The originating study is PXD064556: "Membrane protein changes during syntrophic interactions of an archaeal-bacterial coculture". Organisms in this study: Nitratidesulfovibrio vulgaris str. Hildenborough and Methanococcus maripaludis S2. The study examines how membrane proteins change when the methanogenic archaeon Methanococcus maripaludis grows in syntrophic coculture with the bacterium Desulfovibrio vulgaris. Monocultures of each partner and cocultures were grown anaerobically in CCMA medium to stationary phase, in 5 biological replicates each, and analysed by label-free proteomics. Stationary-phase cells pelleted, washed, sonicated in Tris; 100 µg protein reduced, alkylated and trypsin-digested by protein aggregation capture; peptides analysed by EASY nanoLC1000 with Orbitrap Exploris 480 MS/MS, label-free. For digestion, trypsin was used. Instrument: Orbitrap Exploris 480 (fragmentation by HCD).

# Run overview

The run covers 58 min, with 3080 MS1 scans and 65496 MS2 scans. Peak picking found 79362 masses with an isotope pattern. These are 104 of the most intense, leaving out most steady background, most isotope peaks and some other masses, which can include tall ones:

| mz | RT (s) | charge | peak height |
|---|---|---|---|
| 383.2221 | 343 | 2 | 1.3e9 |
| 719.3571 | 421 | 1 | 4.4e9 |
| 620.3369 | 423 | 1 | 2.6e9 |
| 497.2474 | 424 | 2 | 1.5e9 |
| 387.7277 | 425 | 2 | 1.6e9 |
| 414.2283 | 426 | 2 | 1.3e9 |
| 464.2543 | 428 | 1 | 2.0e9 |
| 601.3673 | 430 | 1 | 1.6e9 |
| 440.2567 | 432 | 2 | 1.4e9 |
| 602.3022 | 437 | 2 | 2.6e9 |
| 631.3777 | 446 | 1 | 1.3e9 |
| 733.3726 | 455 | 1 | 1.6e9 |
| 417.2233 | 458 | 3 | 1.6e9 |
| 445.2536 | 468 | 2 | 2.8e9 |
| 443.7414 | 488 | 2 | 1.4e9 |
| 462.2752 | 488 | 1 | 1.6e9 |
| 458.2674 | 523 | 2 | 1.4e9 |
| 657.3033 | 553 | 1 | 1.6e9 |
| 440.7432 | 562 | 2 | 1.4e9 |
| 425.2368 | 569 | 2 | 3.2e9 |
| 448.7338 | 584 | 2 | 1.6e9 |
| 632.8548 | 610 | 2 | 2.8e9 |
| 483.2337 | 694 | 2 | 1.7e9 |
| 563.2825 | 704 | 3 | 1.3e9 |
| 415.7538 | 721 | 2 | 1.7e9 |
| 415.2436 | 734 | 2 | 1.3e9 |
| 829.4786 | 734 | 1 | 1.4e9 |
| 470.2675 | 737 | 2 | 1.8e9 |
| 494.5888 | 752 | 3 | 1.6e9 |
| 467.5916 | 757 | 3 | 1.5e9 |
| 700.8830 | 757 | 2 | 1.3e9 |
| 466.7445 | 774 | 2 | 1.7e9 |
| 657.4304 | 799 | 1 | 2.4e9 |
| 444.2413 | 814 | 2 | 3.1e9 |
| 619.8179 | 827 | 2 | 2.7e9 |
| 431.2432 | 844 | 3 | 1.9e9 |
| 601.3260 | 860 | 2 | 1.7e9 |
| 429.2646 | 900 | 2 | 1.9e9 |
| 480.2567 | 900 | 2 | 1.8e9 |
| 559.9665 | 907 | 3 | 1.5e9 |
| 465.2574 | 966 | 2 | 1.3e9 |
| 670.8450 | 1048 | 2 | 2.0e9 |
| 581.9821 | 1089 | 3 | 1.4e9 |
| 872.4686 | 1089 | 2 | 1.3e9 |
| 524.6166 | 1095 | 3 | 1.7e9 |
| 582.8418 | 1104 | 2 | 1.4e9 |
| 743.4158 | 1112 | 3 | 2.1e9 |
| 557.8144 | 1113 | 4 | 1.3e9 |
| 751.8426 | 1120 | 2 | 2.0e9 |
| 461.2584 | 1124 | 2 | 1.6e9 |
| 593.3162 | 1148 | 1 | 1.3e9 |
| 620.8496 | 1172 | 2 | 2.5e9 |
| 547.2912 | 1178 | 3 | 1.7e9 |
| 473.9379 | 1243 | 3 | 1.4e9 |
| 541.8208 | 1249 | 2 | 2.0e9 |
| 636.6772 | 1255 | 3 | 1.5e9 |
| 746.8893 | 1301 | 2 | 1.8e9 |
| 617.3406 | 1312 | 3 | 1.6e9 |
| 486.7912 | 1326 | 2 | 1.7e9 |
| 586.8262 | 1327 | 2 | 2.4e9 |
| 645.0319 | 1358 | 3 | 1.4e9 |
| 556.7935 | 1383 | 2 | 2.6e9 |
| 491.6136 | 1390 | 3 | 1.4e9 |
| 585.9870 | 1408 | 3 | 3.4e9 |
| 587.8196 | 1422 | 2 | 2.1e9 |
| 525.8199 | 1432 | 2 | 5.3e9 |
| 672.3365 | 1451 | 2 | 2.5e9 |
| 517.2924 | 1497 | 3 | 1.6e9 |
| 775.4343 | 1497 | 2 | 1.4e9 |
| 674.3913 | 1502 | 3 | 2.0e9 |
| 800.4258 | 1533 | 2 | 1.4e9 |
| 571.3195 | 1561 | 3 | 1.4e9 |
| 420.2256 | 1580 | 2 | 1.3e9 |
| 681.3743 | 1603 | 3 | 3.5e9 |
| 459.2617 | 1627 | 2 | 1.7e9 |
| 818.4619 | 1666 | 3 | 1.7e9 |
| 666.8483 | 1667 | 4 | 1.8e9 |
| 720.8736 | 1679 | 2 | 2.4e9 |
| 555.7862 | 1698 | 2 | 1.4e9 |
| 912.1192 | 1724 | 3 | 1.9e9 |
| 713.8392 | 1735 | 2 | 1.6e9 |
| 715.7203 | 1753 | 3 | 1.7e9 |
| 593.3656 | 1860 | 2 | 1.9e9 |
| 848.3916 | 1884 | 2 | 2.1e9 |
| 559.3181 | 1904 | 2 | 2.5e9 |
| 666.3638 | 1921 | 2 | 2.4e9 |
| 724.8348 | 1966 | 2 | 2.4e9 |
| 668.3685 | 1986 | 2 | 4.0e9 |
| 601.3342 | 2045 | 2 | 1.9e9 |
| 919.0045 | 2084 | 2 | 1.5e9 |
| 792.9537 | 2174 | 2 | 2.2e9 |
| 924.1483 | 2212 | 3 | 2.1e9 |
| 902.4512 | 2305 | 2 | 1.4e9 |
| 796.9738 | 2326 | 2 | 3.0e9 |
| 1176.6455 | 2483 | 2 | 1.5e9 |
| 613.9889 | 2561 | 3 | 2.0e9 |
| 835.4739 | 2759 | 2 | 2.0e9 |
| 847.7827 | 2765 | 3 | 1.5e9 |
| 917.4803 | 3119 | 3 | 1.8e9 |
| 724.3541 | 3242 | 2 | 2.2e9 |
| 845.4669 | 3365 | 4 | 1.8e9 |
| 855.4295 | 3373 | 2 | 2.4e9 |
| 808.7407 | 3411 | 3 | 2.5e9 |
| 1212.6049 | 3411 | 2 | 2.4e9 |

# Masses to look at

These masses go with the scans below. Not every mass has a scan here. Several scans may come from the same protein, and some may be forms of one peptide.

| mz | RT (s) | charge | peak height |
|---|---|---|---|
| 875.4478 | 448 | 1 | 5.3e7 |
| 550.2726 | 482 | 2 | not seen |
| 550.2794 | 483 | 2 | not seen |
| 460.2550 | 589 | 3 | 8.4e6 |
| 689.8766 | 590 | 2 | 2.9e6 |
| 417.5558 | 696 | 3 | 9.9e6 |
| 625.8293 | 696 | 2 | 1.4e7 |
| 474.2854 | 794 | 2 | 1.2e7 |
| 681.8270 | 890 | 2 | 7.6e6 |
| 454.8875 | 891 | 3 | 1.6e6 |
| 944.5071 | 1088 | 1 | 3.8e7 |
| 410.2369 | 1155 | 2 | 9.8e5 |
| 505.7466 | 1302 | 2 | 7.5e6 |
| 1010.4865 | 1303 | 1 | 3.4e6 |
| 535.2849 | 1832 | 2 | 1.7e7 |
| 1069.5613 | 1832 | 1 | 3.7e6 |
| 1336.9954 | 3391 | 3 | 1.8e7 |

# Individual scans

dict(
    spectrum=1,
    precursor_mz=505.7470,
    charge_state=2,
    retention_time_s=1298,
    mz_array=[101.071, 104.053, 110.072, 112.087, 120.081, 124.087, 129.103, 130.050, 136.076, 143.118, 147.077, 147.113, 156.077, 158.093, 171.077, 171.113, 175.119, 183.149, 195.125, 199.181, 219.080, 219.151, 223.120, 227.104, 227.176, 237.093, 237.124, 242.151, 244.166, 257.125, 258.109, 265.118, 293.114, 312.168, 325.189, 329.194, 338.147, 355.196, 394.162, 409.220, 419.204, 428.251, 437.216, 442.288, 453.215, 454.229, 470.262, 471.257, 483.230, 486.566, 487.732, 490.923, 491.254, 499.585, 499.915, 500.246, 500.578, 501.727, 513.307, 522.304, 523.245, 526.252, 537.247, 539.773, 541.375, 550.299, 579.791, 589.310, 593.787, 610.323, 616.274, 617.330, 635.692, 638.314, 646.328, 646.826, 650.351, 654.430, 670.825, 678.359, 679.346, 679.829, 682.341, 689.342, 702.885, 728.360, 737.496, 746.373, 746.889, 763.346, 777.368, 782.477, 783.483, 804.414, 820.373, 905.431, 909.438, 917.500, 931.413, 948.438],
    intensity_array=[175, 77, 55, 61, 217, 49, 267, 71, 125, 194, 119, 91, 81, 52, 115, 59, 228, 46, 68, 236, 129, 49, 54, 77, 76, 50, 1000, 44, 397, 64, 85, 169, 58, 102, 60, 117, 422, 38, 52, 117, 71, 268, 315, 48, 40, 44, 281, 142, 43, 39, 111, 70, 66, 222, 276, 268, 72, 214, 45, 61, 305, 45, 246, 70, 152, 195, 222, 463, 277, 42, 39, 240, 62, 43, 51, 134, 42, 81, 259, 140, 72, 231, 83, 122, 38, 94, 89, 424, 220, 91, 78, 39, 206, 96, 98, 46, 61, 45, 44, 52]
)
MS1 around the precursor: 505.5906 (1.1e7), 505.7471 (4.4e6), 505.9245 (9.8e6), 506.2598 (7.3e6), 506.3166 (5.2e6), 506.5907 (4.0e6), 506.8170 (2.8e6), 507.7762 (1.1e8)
Ranked matches:
1. TYEFPEPK (very strong, 99%)
Source protein: Polyferredoxin (ehbK, Q6LWT2)
Peak annotations:
- 147.113: y1
- 244.166: y2
- 470.262: y4
- 617.330: y5
- 746.373: y6
- 909.438: y7
- 265.118: b2
- 394.162: b3
- 129.103: y1-H2O
- 355.196: y3-H2O
- 728.360: y6-H2O
- 237.124: a2
- 120.081: immonium F
- 136.076: immonium Y

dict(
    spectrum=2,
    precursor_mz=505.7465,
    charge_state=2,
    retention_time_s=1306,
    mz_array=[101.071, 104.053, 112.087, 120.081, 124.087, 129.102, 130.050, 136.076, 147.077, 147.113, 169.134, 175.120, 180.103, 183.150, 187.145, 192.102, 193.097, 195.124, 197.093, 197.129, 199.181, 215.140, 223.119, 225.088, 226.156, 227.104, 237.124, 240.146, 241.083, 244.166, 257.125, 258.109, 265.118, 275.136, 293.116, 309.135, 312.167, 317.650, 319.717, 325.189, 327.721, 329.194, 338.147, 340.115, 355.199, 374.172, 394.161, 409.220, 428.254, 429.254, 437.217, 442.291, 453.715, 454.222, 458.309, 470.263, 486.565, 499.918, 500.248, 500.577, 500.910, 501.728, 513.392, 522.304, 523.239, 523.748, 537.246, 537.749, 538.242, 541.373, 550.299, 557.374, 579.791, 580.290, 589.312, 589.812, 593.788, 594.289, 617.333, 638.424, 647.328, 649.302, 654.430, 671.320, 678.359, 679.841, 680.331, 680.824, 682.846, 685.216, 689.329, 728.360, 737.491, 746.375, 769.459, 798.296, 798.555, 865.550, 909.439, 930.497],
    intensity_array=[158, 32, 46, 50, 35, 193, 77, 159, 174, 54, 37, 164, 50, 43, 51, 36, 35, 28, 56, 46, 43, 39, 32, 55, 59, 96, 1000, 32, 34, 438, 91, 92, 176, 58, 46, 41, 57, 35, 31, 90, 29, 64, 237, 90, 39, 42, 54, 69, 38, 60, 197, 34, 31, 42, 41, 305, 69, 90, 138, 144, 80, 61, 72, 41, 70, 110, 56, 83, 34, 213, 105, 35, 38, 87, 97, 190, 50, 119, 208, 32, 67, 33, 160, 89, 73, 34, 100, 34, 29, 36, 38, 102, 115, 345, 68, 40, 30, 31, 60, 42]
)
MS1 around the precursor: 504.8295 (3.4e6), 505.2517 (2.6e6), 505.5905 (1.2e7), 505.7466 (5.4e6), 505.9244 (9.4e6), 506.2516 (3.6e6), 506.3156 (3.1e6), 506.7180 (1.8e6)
Same precursor as scan 1 and at about the same time. Shared peaks include that scan's b2, b3, y1, y2, y4, y5, y6 and y7.
Ranked matches:
1. TYEFPEPK (very strong, 99%)
Source protein: Polyferredoxin (ehbK, Q6LWT2)
Peak annotations:
- 147.113: y1
- 244.166: y2
- 470.263: y4
- 617.333: y5
- 746.375: y6
- 909.439: y7
- 265.118: b2
- 394.161: b3
- 129.102: y1-H2O
- 226.156: y2-H2O
- 355.199: y3-H2O
- 728.360: y6-H2O
- 237.124: a2
- 374.172: internal-EFP
- 120.081: immonium F
- 136.076: immonium Y
Probable co-eluting peptide: KISIVPVQQ, charge 2, m/z 506.32; its peaks: y1 147.077, y2 275.136, b5 541.373, b6 638.424, b7 737.491, b8 865.550

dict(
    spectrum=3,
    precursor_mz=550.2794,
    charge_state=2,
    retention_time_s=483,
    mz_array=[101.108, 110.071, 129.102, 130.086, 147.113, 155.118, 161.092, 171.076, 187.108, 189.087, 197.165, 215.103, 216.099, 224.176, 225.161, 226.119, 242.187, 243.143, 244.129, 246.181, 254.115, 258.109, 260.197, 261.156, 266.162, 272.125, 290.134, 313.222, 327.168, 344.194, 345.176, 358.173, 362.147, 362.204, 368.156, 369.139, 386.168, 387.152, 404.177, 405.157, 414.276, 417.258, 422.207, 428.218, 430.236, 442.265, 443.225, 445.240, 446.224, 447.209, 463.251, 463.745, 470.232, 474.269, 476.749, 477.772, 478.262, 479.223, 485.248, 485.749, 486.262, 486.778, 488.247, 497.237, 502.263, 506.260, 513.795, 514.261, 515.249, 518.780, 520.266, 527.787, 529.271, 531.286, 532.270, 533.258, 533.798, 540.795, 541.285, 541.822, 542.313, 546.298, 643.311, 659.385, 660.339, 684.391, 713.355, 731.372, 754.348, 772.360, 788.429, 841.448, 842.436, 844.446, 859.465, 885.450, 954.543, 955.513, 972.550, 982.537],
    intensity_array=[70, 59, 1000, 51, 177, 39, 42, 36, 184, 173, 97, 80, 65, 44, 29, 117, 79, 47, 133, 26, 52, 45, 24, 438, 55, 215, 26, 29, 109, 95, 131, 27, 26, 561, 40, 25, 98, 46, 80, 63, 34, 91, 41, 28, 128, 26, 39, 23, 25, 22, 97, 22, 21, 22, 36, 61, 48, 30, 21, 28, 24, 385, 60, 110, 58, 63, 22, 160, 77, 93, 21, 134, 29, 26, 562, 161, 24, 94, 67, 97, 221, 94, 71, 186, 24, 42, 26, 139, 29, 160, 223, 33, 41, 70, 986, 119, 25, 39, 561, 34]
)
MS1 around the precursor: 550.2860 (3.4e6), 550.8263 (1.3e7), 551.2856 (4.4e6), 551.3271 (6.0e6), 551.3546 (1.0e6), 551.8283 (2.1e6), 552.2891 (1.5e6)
Ranked matches:
1. DVIENTSGHK (strong, 90%)
Source protein: Polyferredoxin (ehbK, Q6LWT2)
Peak annotations:
- 147.113: y1
- 428.218: y4
- 529.271: y5
- 643.311: y6
- 772.360: y7
- 885.450: y8
- 443.225: y8^2
- 215.103: b2
- 129.102: y1-H2O
- 130.086: y1-NH3
- 266.162: y2-H2O
- 754.348: y7-H2O
- 187.108: a2
- 101.108: immonium K
- 110.071: immonium H
Probable co-eluting peptide: KLAELENRK, charge 2, m/z 550.83; its peaks: b2 242.187, b3 313.222, y3 417.258, b4 442.265, y4 546.298, y5 659.385, b6 684.391, y6 788.429, y7 859.465, b8 954.543, y8 972.550

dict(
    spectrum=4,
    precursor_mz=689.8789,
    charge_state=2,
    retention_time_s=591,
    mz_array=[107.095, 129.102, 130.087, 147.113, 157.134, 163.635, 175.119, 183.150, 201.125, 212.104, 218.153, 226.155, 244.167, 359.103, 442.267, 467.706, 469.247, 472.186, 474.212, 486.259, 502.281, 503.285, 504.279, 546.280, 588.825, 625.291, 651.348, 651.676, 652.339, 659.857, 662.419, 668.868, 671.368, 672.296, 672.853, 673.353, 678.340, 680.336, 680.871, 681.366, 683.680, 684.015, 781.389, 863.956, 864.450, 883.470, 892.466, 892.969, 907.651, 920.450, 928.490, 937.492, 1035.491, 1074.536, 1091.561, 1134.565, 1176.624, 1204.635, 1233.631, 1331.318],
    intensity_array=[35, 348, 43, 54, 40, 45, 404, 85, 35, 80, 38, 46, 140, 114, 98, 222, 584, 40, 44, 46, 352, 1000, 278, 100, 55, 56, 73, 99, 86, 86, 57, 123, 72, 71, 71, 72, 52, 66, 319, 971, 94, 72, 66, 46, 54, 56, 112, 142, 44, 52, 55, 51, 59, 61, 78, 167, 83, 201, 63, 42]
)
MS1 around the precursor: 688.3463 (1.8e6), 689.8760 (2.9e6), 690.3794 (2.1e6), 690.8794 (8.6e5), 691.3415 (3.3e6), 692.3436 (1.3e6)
Ranked matches:
1. KVVDRENSYIR (very strong, 99%)
Source protein: Polyferredoxin (ehbK, Q6LWT2)
Peak annotations:
- 175.119: y1
- 652.339: y5
- 781.389: y6
- 937.492: y7
- 469.247: y7^2
- 442.267: b4
- 928.490: b8
- 1091.561: b9
- 546.280: b9^2
- 1204.635: b10
- 920.450: y7-NH3
- 1035.491: y8-NH3
- 1134.565: y9-NH3
- 1233.631: y10-NH3
- 1074.536: b9-NH3
- 680.871: p-H2O^2
- 681.366: p-NH3^2

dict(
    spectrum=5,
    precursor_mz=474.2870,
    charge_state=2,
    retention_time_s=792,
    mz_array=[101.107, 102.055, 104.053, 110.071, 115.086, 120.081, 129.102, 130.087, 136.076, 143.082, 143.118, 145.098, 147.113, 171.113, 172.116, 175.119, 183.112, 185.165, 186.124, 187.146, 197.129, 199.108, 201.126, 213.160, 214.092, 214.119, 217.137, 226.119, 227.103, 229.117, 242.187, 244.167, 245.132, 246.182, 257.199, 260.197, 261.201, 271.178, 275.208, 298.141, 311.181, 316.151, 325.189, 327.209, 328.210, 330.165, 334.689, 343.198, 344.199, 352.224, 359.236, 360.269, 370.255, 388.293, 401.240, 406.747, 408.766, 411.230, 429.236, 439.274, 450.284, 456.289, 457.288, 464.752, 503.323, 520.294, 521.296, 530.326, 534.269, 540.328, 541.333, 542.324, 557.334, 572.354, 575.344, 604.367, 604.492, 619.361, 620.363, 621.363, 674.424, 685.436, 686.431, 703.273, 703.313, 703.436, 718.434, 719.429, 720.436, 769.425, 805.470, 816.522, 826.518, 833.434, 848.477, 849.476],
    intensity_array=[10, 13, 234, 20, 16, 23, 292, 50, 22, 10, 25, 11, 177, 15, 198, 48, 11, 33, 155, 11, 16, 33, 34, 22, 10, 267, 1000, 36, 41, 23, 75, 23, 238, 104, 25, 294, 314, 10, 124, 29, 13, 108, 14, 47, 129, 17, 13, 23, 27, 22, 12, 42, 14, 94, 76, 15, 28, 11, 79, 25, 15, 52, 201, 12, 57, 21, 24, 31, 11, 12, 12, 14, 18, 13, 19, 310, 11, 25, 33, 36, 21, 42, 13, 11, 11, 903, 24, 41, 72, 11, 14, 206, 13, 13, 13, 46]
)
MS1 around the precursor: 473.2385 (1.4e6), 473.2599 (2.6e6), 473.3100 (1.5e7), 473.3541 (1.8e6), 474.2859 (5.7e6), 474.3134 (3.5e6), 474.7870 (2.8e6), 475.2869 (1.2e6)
Ranked matches:
1. MIVTDIKK (very strong, 99%)
Source protein: Polyferredoxin (ehbK, Q6LWT2)
Peak annotations:
- 147.113: y1
- 275.208: y2
- 388.293: y3
- 503.323: y4
- 604.367: y5
- 703.436: y6
- 352.224: y6^2
- 816.522: y7
- 408.766: y7^2
- 245.132: b2
- 344.199: b3
- 129.102: y1-H2O
- 130.087: y1-NH3
- 257.199: y2-H2O
- 217.137: a2
- 185.165: internal-IV-CO
- 213.160: internal-IV
- 242.187: internal-IK
- 298.141: internal-VTD-H2O
- 316.151: internal-VTD
- 330.165: internal-TDI
- 429.236: internal-IVTD
- 101.107: immonium K
- 104.053: immonium M

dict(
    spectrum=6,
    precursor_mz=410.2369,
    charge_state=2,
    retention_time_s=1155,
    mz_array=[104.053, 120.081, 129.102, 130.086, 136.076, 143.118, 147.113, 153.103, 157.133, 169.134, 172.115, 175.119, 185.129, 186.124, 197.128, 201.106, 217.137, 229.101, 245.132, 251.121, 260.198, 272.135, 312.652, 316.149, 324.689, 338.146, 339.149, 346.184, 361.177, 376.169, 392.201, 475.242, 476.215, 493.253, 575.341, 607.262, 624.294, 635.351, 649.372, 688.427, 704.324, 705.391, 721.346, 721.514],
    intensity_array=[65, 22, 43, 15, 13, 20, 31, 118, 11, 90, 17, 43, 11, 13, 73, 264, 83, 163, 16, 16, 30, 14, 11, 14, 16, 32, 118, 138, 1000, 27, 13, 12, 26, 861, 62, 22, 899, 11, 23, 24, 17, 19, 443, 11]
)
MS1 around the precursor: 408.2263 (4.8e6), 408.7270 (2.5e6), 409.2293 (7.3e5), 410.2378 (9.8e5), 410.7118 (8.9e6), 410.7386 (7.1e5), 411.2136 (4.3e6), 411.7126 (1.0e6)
Relative to scan 5, this peptide measures about 128.10 Da lighter. The peaks in common include that scan's b2 and y1. Moved by the same mass: scan 5's y3 to 260.198 (y2 here), y6 to 575.341 (y5 here), y7 to 688.427 (y6 here).
Ranked matches:
1. MIVTDIK (weak, 60%)
Source protein: Polyferredoxin (ehbK, Q6LWT2), if the peptide is right
Peak annotations:
- 147.113: y1
- 260.198: y2
- 575.341: y5
- 688.427: y6
- 245.132: b2
- 129.102: y1-H2O
- 130.086: y1-NH3
- 217.137: a2
- 104.053: immonium M
Probable co-eluting peptide: VPMFGNR, charge 2, m/z 410.71; its peaks: y1 175.119, b2 197.128, y3 346.184, b4 475.242, y4 493.253, y5 624.294, y6 721.346

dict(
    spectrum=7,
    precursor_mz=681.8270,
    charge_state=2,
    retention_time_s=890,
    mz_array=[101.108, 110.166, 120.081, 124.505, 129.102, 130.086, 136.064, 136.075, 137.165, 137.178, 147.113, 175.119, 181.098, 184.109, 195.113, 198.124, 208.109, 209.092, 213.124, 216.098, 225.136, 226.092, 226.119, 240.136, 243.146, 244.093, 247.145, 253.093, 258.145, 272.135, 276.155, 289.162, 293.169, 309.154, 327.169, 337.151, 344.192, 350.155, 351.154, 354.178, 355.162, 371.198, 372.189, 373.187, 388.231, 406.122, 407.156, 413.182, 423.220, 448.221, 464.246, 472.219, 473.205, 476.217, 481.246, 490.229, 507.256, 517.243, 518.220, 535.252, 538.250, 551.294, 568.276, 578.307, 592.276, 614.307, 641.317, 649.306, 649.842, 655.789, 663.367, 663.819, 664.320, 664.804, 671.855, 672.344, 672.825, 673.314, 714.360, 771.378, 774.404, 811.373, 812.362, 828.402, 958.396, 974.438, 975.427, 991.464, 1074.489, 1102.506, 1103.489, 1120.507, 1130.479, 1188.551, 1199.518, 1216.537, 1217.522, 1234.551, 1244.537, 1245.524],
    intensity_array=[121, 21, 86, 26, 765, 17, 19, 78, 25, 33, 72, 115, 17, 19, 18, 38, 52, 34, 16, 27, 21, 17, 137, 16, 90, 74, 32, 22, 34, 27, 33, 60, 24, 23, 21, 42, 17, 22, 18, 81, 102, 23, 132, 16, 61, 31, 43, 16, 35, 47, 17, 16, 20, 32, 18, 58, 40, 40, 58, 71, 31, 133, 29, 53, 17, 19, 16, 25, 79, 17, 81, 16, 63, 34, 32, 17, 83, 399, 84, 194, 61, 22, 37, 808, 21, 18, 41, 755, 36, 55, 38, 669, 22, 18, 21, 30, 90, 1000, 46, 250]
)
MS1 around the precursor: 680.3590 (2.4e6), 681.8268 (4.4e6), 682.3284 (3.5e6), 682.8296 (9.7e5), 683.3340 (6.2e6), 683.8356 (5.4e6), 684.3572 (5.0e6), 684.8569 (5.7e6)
Ranked matches:
1. KNEYGGYYVNR (very strong, 99%)
Source protein: Polyferredoxin (ehbK, Q6LWT2)
Peak annotations:
- 175.119: y1
- 289.162: y2
- 388.231: y3
- 551.294: y4
- 714.360: y5
- 771.378: y6
- 828.402: y7
- 991.464: y8
- 1120.507: y9
- 1234.551: y10
- 243.146: b2
- 372.189: b3
- 535.252: b4
- 592.276: b5
- 812.362: b7
- 975.427: b8
- 1074.489: b9
- 272.135: y2-NH3
- 811.373: y7-NH3
- 974.438: y8-NH3
- 1102.506: y9-H2O
- 1103.489: y9-NH3
- 1216.537: y10-H2O
- 1217.522: y10-NH3
- 225.136: b2-H2O
- 226.119: b2-NH3
- 354.178: b3-H2O
- 355.162: b3-NH3
- 517.243: b4-H2O
- 518.220: b4-NH3
- 958.396: b8-NH3
- 101.108: a1
- 344.192: a3
- 507.256: a4
- 672.825: p-H2O^2
- 673.314: p-NH3^2
- 216.098: internal-NE-CO
- 244.093: internal-NE
- 407.156: internal-NEY
- 136.075: immonium Y

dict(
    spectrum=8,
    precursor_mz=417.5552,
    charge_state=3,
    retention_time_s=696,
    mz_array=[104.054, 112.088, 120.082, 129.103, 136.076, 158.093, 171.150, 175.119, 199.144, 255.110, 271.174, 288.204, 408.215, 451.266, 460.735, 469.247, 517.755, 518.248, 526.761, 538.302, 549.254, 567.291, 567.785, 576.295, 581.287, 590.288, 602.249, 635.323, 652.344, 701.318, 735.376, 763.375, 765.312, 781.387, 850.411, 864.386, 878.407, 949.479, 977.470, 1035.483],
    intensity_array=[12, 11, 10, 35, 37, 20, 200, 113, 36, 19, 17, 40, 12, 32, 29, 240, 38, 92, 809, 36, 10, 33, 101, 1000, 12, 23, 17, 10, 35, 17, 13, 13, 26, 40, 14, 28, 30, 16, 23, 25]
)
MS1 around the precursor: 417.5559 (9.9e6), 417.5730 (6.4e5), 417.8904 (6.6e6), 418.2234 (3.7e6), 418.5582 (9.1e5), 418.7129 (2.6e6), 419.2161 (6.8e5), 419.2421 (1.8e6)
Compared with scan 4, this peptide measures about 128.10 Da lighter. The peaks in common include that scan's y1, y5, y6 and y7^2.
Ranked matches:
1. VVDRENSYIR (very strong, 99%)
Source protein: Polyferredoxin (ehbK, Q6LWT2)
Peak annotations:
- 175.119: y1
- 288.204: y2
- 451.266: y3
- 538.302: y4
- 652.344: y5
- 781.387: y6
- 469.247: y7^2
- 526.761: y8^2
- 576.295: y9^2
- 199.144: b2
- 158.093: y1-NH3
- 271.174: y2-NH3
- 763.375: y6-H2O
- 460.735: y7-NH3^2
- 1035.483: y8-NH3
- 517.755: y8-H2O^2
- 518.248: y8-NH3^2
- 567.291: y9-H2O^2
- 567.785: y9-NH3^2
- 171.150: a2
- 112.088: immonium R-NH3
- 136.076: immonium Y

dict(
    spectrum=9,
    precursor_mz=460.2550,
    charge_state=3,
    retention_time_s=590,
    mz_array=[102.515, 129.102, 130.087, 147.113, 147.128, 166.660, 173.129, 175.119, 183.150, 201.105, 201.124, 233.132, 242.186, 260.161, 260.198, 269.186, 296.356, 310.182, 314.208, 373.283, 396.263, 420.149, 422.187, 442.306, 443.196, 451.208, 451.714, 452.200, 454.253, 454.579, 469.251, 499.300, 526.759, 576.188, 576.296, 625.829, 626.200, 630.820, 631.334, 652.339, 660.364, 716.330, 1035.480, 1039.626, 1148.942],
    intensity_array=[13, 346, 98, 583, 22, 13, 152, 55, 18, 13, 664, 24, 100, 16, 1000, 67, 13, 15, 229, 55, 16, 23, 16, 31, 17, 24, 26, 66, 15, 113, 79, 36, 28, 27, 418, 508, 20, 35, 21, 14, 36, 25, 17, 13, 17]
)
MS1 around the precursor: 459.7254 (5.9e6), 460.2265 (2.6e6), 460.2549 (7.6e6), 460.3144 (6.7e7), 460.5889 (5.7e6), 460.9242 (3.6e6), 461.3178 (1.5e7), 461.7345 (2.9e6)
Same neutral mass as scan 4, in a different charge state and at about the same time. The peaks in common include that scan's y1, y5 and y7^2.
Ranked matches:
1. KVVDRENSYIR (very strong, 99%)
Source protein: Polyferredoxin (ehbK, Q6LWT2)
Peak annotations:
- 175.119: y1
- 652.339: y5
- 469.251: y7^2
- 526.759: y8^2
- 576.296: y9^2
- 625.829: y10^2
- 1035.480: y8-NH3
- 454.253: p-H2O^3
- 454.579: p-NH3^3

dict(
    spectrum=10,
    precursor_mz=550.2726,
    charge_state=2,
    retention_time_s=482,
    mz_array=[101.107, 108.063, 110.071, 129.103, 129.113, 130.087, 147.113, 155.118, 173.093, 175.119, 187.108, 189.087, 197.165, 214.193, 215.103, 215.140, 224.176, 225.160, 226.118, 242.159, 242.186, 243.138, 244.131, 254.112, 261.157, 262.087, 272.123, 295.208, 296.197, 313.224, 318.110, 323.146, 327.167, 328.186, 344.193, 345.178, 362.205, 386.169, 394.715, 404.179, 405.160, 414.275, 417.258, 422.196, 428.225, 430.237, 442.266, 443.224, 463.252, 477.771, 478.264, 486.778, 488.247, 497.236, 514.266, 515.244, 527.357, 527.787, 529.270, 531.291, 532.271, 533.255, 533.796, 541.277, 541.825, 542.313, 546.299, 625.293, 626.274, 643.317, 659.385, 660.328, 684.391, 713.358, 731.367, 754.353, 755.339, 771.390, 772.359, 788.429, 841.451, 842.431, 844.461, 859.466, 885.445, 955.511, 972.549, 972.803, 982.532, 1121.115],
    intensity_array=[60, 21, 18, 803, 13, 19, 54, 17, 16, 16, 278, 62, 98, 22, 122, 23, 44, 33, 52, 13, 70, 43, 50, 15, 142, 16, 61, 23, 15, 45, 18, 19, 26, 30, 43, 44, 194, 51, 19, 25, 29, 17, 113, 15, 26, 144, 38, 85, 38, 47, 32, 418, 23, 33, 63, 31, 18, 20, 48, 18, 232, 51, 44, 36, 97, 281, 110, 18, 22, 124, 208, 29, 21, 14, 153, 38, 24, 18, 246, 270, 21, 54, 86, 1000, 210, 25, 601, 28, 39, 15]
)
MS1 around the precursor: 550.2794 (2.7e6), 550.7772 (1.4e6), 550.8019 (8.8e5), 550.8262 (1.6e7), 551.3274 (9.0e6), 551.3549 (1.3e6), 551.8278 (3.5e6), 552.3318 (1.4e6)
Same precursor as scan 3 and at about the same time. Recurring here: that scan's b2, y1, y4, y5, y6, y7, y8 and y8^2.
Ranked matches:
1. DVIENTSGHK (very strong, 99%)
Source protein: Polyferredoxin (ehbK, Q6LWT2)
Peak annotations:
- 147.113: y1
- 428.225: y4
- 529.270: y5
- 643.317: y6
- 772.359: y7
- 885.445: y8
- 443.224: y8^2
- 215.103: b2
- 328.186: b3
- 129.103: y1-H2O
- 130.087: y1-NH3
- 754.353: y7-H2O
- 755.339: y7-NH3
- 187.108: a2
- 101.107: immonium K
- 110.071: immonium H
Probable co-eluting peptide: KLAELENRK, charge 2, m/z 550.83; its peaks: b2 242.186, b3 313.224, y3 417.258, b4 442.266, y4 546.299, y5 659.385, b6 684.391, y6 788.429, y7 859.466, y8 972.549

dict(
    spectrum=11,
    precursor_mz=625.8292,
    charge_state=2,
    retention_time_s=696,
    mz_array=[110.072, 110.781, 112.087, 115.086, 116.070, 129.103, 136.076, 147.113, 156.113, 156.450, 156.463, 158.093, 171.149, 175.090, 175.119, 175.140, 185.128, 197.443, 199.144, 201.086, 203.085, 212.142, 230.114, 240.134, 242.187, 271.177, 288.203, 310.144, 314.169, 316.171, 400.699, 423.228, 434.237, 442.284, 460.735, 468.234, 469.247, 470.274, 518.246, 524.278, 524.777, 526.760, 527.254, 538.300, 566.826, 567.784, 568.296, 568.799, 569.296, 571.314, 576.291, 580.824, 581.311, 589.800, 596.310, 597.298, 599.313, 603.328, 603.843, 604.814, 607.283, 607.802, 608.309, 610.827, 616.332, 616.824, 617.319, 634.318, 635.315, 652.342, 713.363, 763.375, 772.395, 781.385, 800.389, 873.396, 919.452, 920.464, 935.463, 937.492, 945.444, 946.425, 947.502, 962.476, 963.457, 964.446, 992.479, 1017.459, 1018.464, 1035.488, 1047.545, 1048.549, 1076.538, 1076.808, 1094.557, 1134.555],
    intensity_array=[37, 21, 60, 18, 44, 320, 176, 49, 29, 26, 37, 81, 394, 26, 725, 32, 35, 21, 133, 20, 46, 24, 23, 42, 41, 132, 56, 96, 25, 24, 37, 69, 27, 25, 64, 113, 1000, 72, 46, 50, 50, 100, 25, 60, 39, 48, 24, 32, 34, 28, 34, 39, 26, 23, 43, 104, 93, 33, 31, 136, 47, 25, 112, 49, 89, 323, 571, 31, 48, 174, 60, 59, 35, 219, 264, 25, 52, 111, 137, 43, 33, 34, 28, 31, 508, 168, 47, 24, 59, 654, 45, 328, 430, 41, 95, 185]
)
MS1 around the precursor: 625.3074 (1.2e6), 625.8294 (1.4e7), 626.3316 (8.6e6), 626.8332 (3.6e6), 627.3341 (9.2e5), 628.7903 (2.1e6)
The same neutral mass as scan 8, at another charge and at about the same time. Shared peaks include that scan's y1, y2, y4, y5, y6, y7^2, y8^2 and y9^2.
Ranked matches:
1. VVDRENSYIR (very strong, 99%)
Source protein: Polyferredoxin (ehbK, Q6LWT2)
Peak annotations:
- 175.119: y1
- 288.203: y2
- 538.300: y4
- 652.342: y5
- 781.385: y6
- 937.492: y7
- 469.247: y7^2
- 526.760: y8^2
- 576.291: y9^2
- 199.144: b2
- 314.169: b3
- 470.274: b4
- 599.313: b5
- 713.363: b6
- 800.389: b7
- 400.699: b7^2
- 963.457: b8
- 1076.538: b9
- 158.093: y1-NH3
- 271.177: y2-NH3
- 434.237: y3-NH3
- 635.315: y5-NH3
- 763.375: y6-H2O
- 920.464: y7-NH3
- 460.735: y7-NH3^2
- 1035.488: y8-NH3
- 518.246: y8-NH3^2
- 1134.555: y9-NH3
- 567.784: y9-NH3^2
- 581.311: b5-H2O
- 945.444: b8-H2O
- 946.425: b8-NH3
- 171.149: a2
- 772.395: a7
- 935.463: a8
- 1048.549: a9
- 616.824: p-H2O^2
- 617.319: p-NH3^2
- 112.087: immonium R-NH3
- 136.076: immonium Y

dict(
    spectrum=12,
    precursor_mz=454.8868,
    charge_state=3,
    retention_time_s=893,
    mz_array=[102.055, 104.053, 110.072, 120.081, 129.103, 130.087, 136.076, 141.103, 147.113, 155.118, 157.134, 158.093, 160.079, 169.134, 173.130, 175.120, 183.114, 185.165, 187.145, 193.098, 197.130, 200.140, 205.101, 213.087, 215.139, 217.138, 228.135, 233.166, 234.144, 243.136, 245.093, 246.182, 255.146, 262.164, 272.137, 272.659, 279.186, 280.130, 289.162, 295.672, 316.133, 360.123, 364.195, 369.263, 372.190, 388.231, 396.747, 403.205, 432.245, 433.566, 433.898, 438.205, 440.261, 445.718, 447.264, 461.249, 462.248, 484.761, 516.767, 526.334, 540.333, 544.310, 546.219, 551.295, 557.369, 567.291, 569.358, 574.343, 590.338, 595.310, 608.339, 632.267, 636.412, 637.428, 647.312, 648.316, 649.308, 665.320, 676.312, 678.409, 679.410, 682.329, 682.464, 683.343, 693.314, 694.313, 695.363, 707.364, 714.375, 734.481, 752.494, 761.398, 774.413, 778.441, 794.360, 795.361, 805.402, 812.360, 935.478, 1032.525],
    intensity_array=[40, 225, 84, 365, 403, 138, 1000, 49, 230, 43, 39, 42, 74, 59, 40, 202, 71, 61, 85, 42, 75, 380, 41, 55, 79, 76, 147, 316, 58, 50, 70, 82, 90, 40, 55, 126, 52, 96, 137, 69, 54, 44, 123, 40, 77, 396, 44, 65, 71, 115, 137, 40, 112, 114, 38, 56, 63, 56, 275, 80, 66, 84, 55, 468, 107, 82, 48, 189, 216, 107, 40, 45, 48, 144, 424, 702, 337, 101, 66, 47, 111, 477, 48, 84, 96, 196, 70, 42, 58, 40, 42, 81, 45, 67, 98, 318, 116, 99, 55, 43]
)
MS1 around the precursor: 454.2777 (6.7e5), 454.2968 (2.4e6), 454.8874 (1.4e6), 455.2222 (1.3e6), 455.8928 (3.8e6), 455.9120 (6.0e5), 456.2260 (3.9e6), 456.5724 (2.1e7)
The same neutral mass as scan 7, at another charge and at about the same time. Recurring here: that scan's b3, b7, y1, y2, y3 and y4.
Ranked matches:
1. KNEYGGYYVNR (very strong, 99%)
Source protein: Polyferredoxin (ehbK, Q6LWT2)
Peak annotations:
- 175.120: y1
- 289.162: y2
- 388.231: y3
- 551.295: y4
- 372.190: b3
- 812.360: b7
- 158.093: y1-NH3
- 272.137: y2-NH3
- 632.267: b6-NH3
- 102.055: immonium E
- 136.076: immonium Y

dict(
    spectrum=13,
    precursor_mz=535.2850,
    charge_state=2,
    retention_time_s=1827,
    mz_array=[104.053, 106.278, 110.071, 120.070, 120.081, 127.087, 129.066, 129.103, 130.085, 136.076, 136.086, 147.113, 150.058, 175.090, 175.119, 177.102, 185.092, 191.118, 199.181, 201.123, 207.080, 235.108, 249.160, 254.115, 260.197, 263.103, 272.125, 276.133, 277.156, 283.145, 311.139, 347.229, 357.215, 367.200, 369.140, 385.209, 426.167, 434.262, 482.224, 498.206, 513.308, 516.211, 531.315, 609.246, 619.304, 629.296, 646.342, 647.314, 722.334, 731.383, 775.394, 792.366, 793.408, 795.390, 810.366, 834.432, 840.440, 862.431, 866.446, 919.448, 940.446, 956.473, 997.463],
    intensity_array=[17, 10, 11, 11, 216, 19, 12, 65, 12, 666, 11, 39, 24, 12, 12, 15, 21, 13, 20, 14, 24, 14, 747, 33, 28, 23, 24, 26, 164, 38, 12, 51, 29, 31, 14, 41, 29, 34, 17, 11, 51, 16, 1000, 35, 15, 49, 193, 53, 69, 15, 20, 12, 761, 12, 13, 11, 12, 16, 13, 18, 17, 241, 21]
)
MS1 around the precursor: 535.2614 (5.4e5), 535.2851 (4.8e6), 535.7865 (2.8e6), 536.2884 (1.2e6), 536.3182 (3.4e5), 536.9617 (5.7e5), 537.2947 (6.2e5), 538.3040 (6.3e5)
Ranked matches:
1. LYFDPSSLK (very strong, 99%)
Source protein: Polyferredoxin (ehbK, Q6LWT2)
Peak annotations:
- 147.113: y1
- 260.197: y2
- 347.229: y3
- 434.262: y4
- 531.315: y5
- 646.342: y6
- 793.408: y7
- 956.473: y8
- 277.156: b2
- 810.366: b7
- 129.103: y1-H2O
- 130.085: y1-NH3
- 513.308: y5-H2O
- 775.394: y7-H2O
- 792.366: b7-H2O
- 249.160: a2
- 185.092: internal-PS
- 201.123: internal-SL
- 235.108: internal-FD-CO
- 254.115: internal-PSS-H2O
- 263.103: internal-FD
- 272.125: internal-PSS
- 283.145: internal-YF-CO
- 311.139: internal-YF
- 385.209: internal-PSSL
- 426.167: internal-YFD
- 120.081: immonium F
- 136.076: immonium Y

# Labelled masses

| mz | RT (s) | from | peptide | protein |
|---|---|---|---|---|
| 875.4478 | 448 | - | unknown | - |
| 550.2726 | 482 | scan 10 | DVIENTSGHK | ehbK |
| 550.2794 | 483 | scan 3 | DVIENTSGHK | ehbK |
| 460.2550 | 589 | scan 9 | KVVDRENSYIR | ehbK |
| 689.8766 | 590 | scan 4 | KVVDRENSYIR | ehbK |
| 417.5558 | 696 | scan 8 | VVDRENSYIR | ehbK |
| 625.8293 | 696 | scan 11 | VVDRENSYIR | ehbK |
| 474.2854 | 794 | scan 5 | MIVTDIKK | ehbK |
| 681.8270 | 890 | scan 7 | KNEYGGYYVNR | ehbK |
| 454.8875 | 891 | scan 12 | KNEYGGYYVNR | ehbK |
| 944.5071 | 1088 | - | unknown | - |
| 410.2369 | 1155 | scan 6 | MIVTDIK (uncertain) | ehbK, if the peptide is right |
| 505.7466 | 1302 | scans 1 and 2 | TYEFPEPK | ehbK |
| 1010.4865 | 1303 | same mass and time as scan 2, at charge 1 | TYEFPEPK | ehbK |
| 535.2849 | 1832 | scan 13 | LYFDPSSLK | ehbK |
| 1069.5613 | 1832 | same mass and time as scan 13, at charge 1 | LYFDPSSLK | ehbK |
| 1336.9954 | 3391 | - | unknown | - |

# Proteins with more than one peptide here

- Scans 1, 2, 3, 4, 5, 7, 8, 9, 10, 11, 12 and 13: 7 peptides of Polyferredoxin (ehbK, Q6LWT2). These scans cover residues 1-8, 62-72, 122-130, 151-158 and 404-424 of its 481 residues. Scan 6 may belong here too.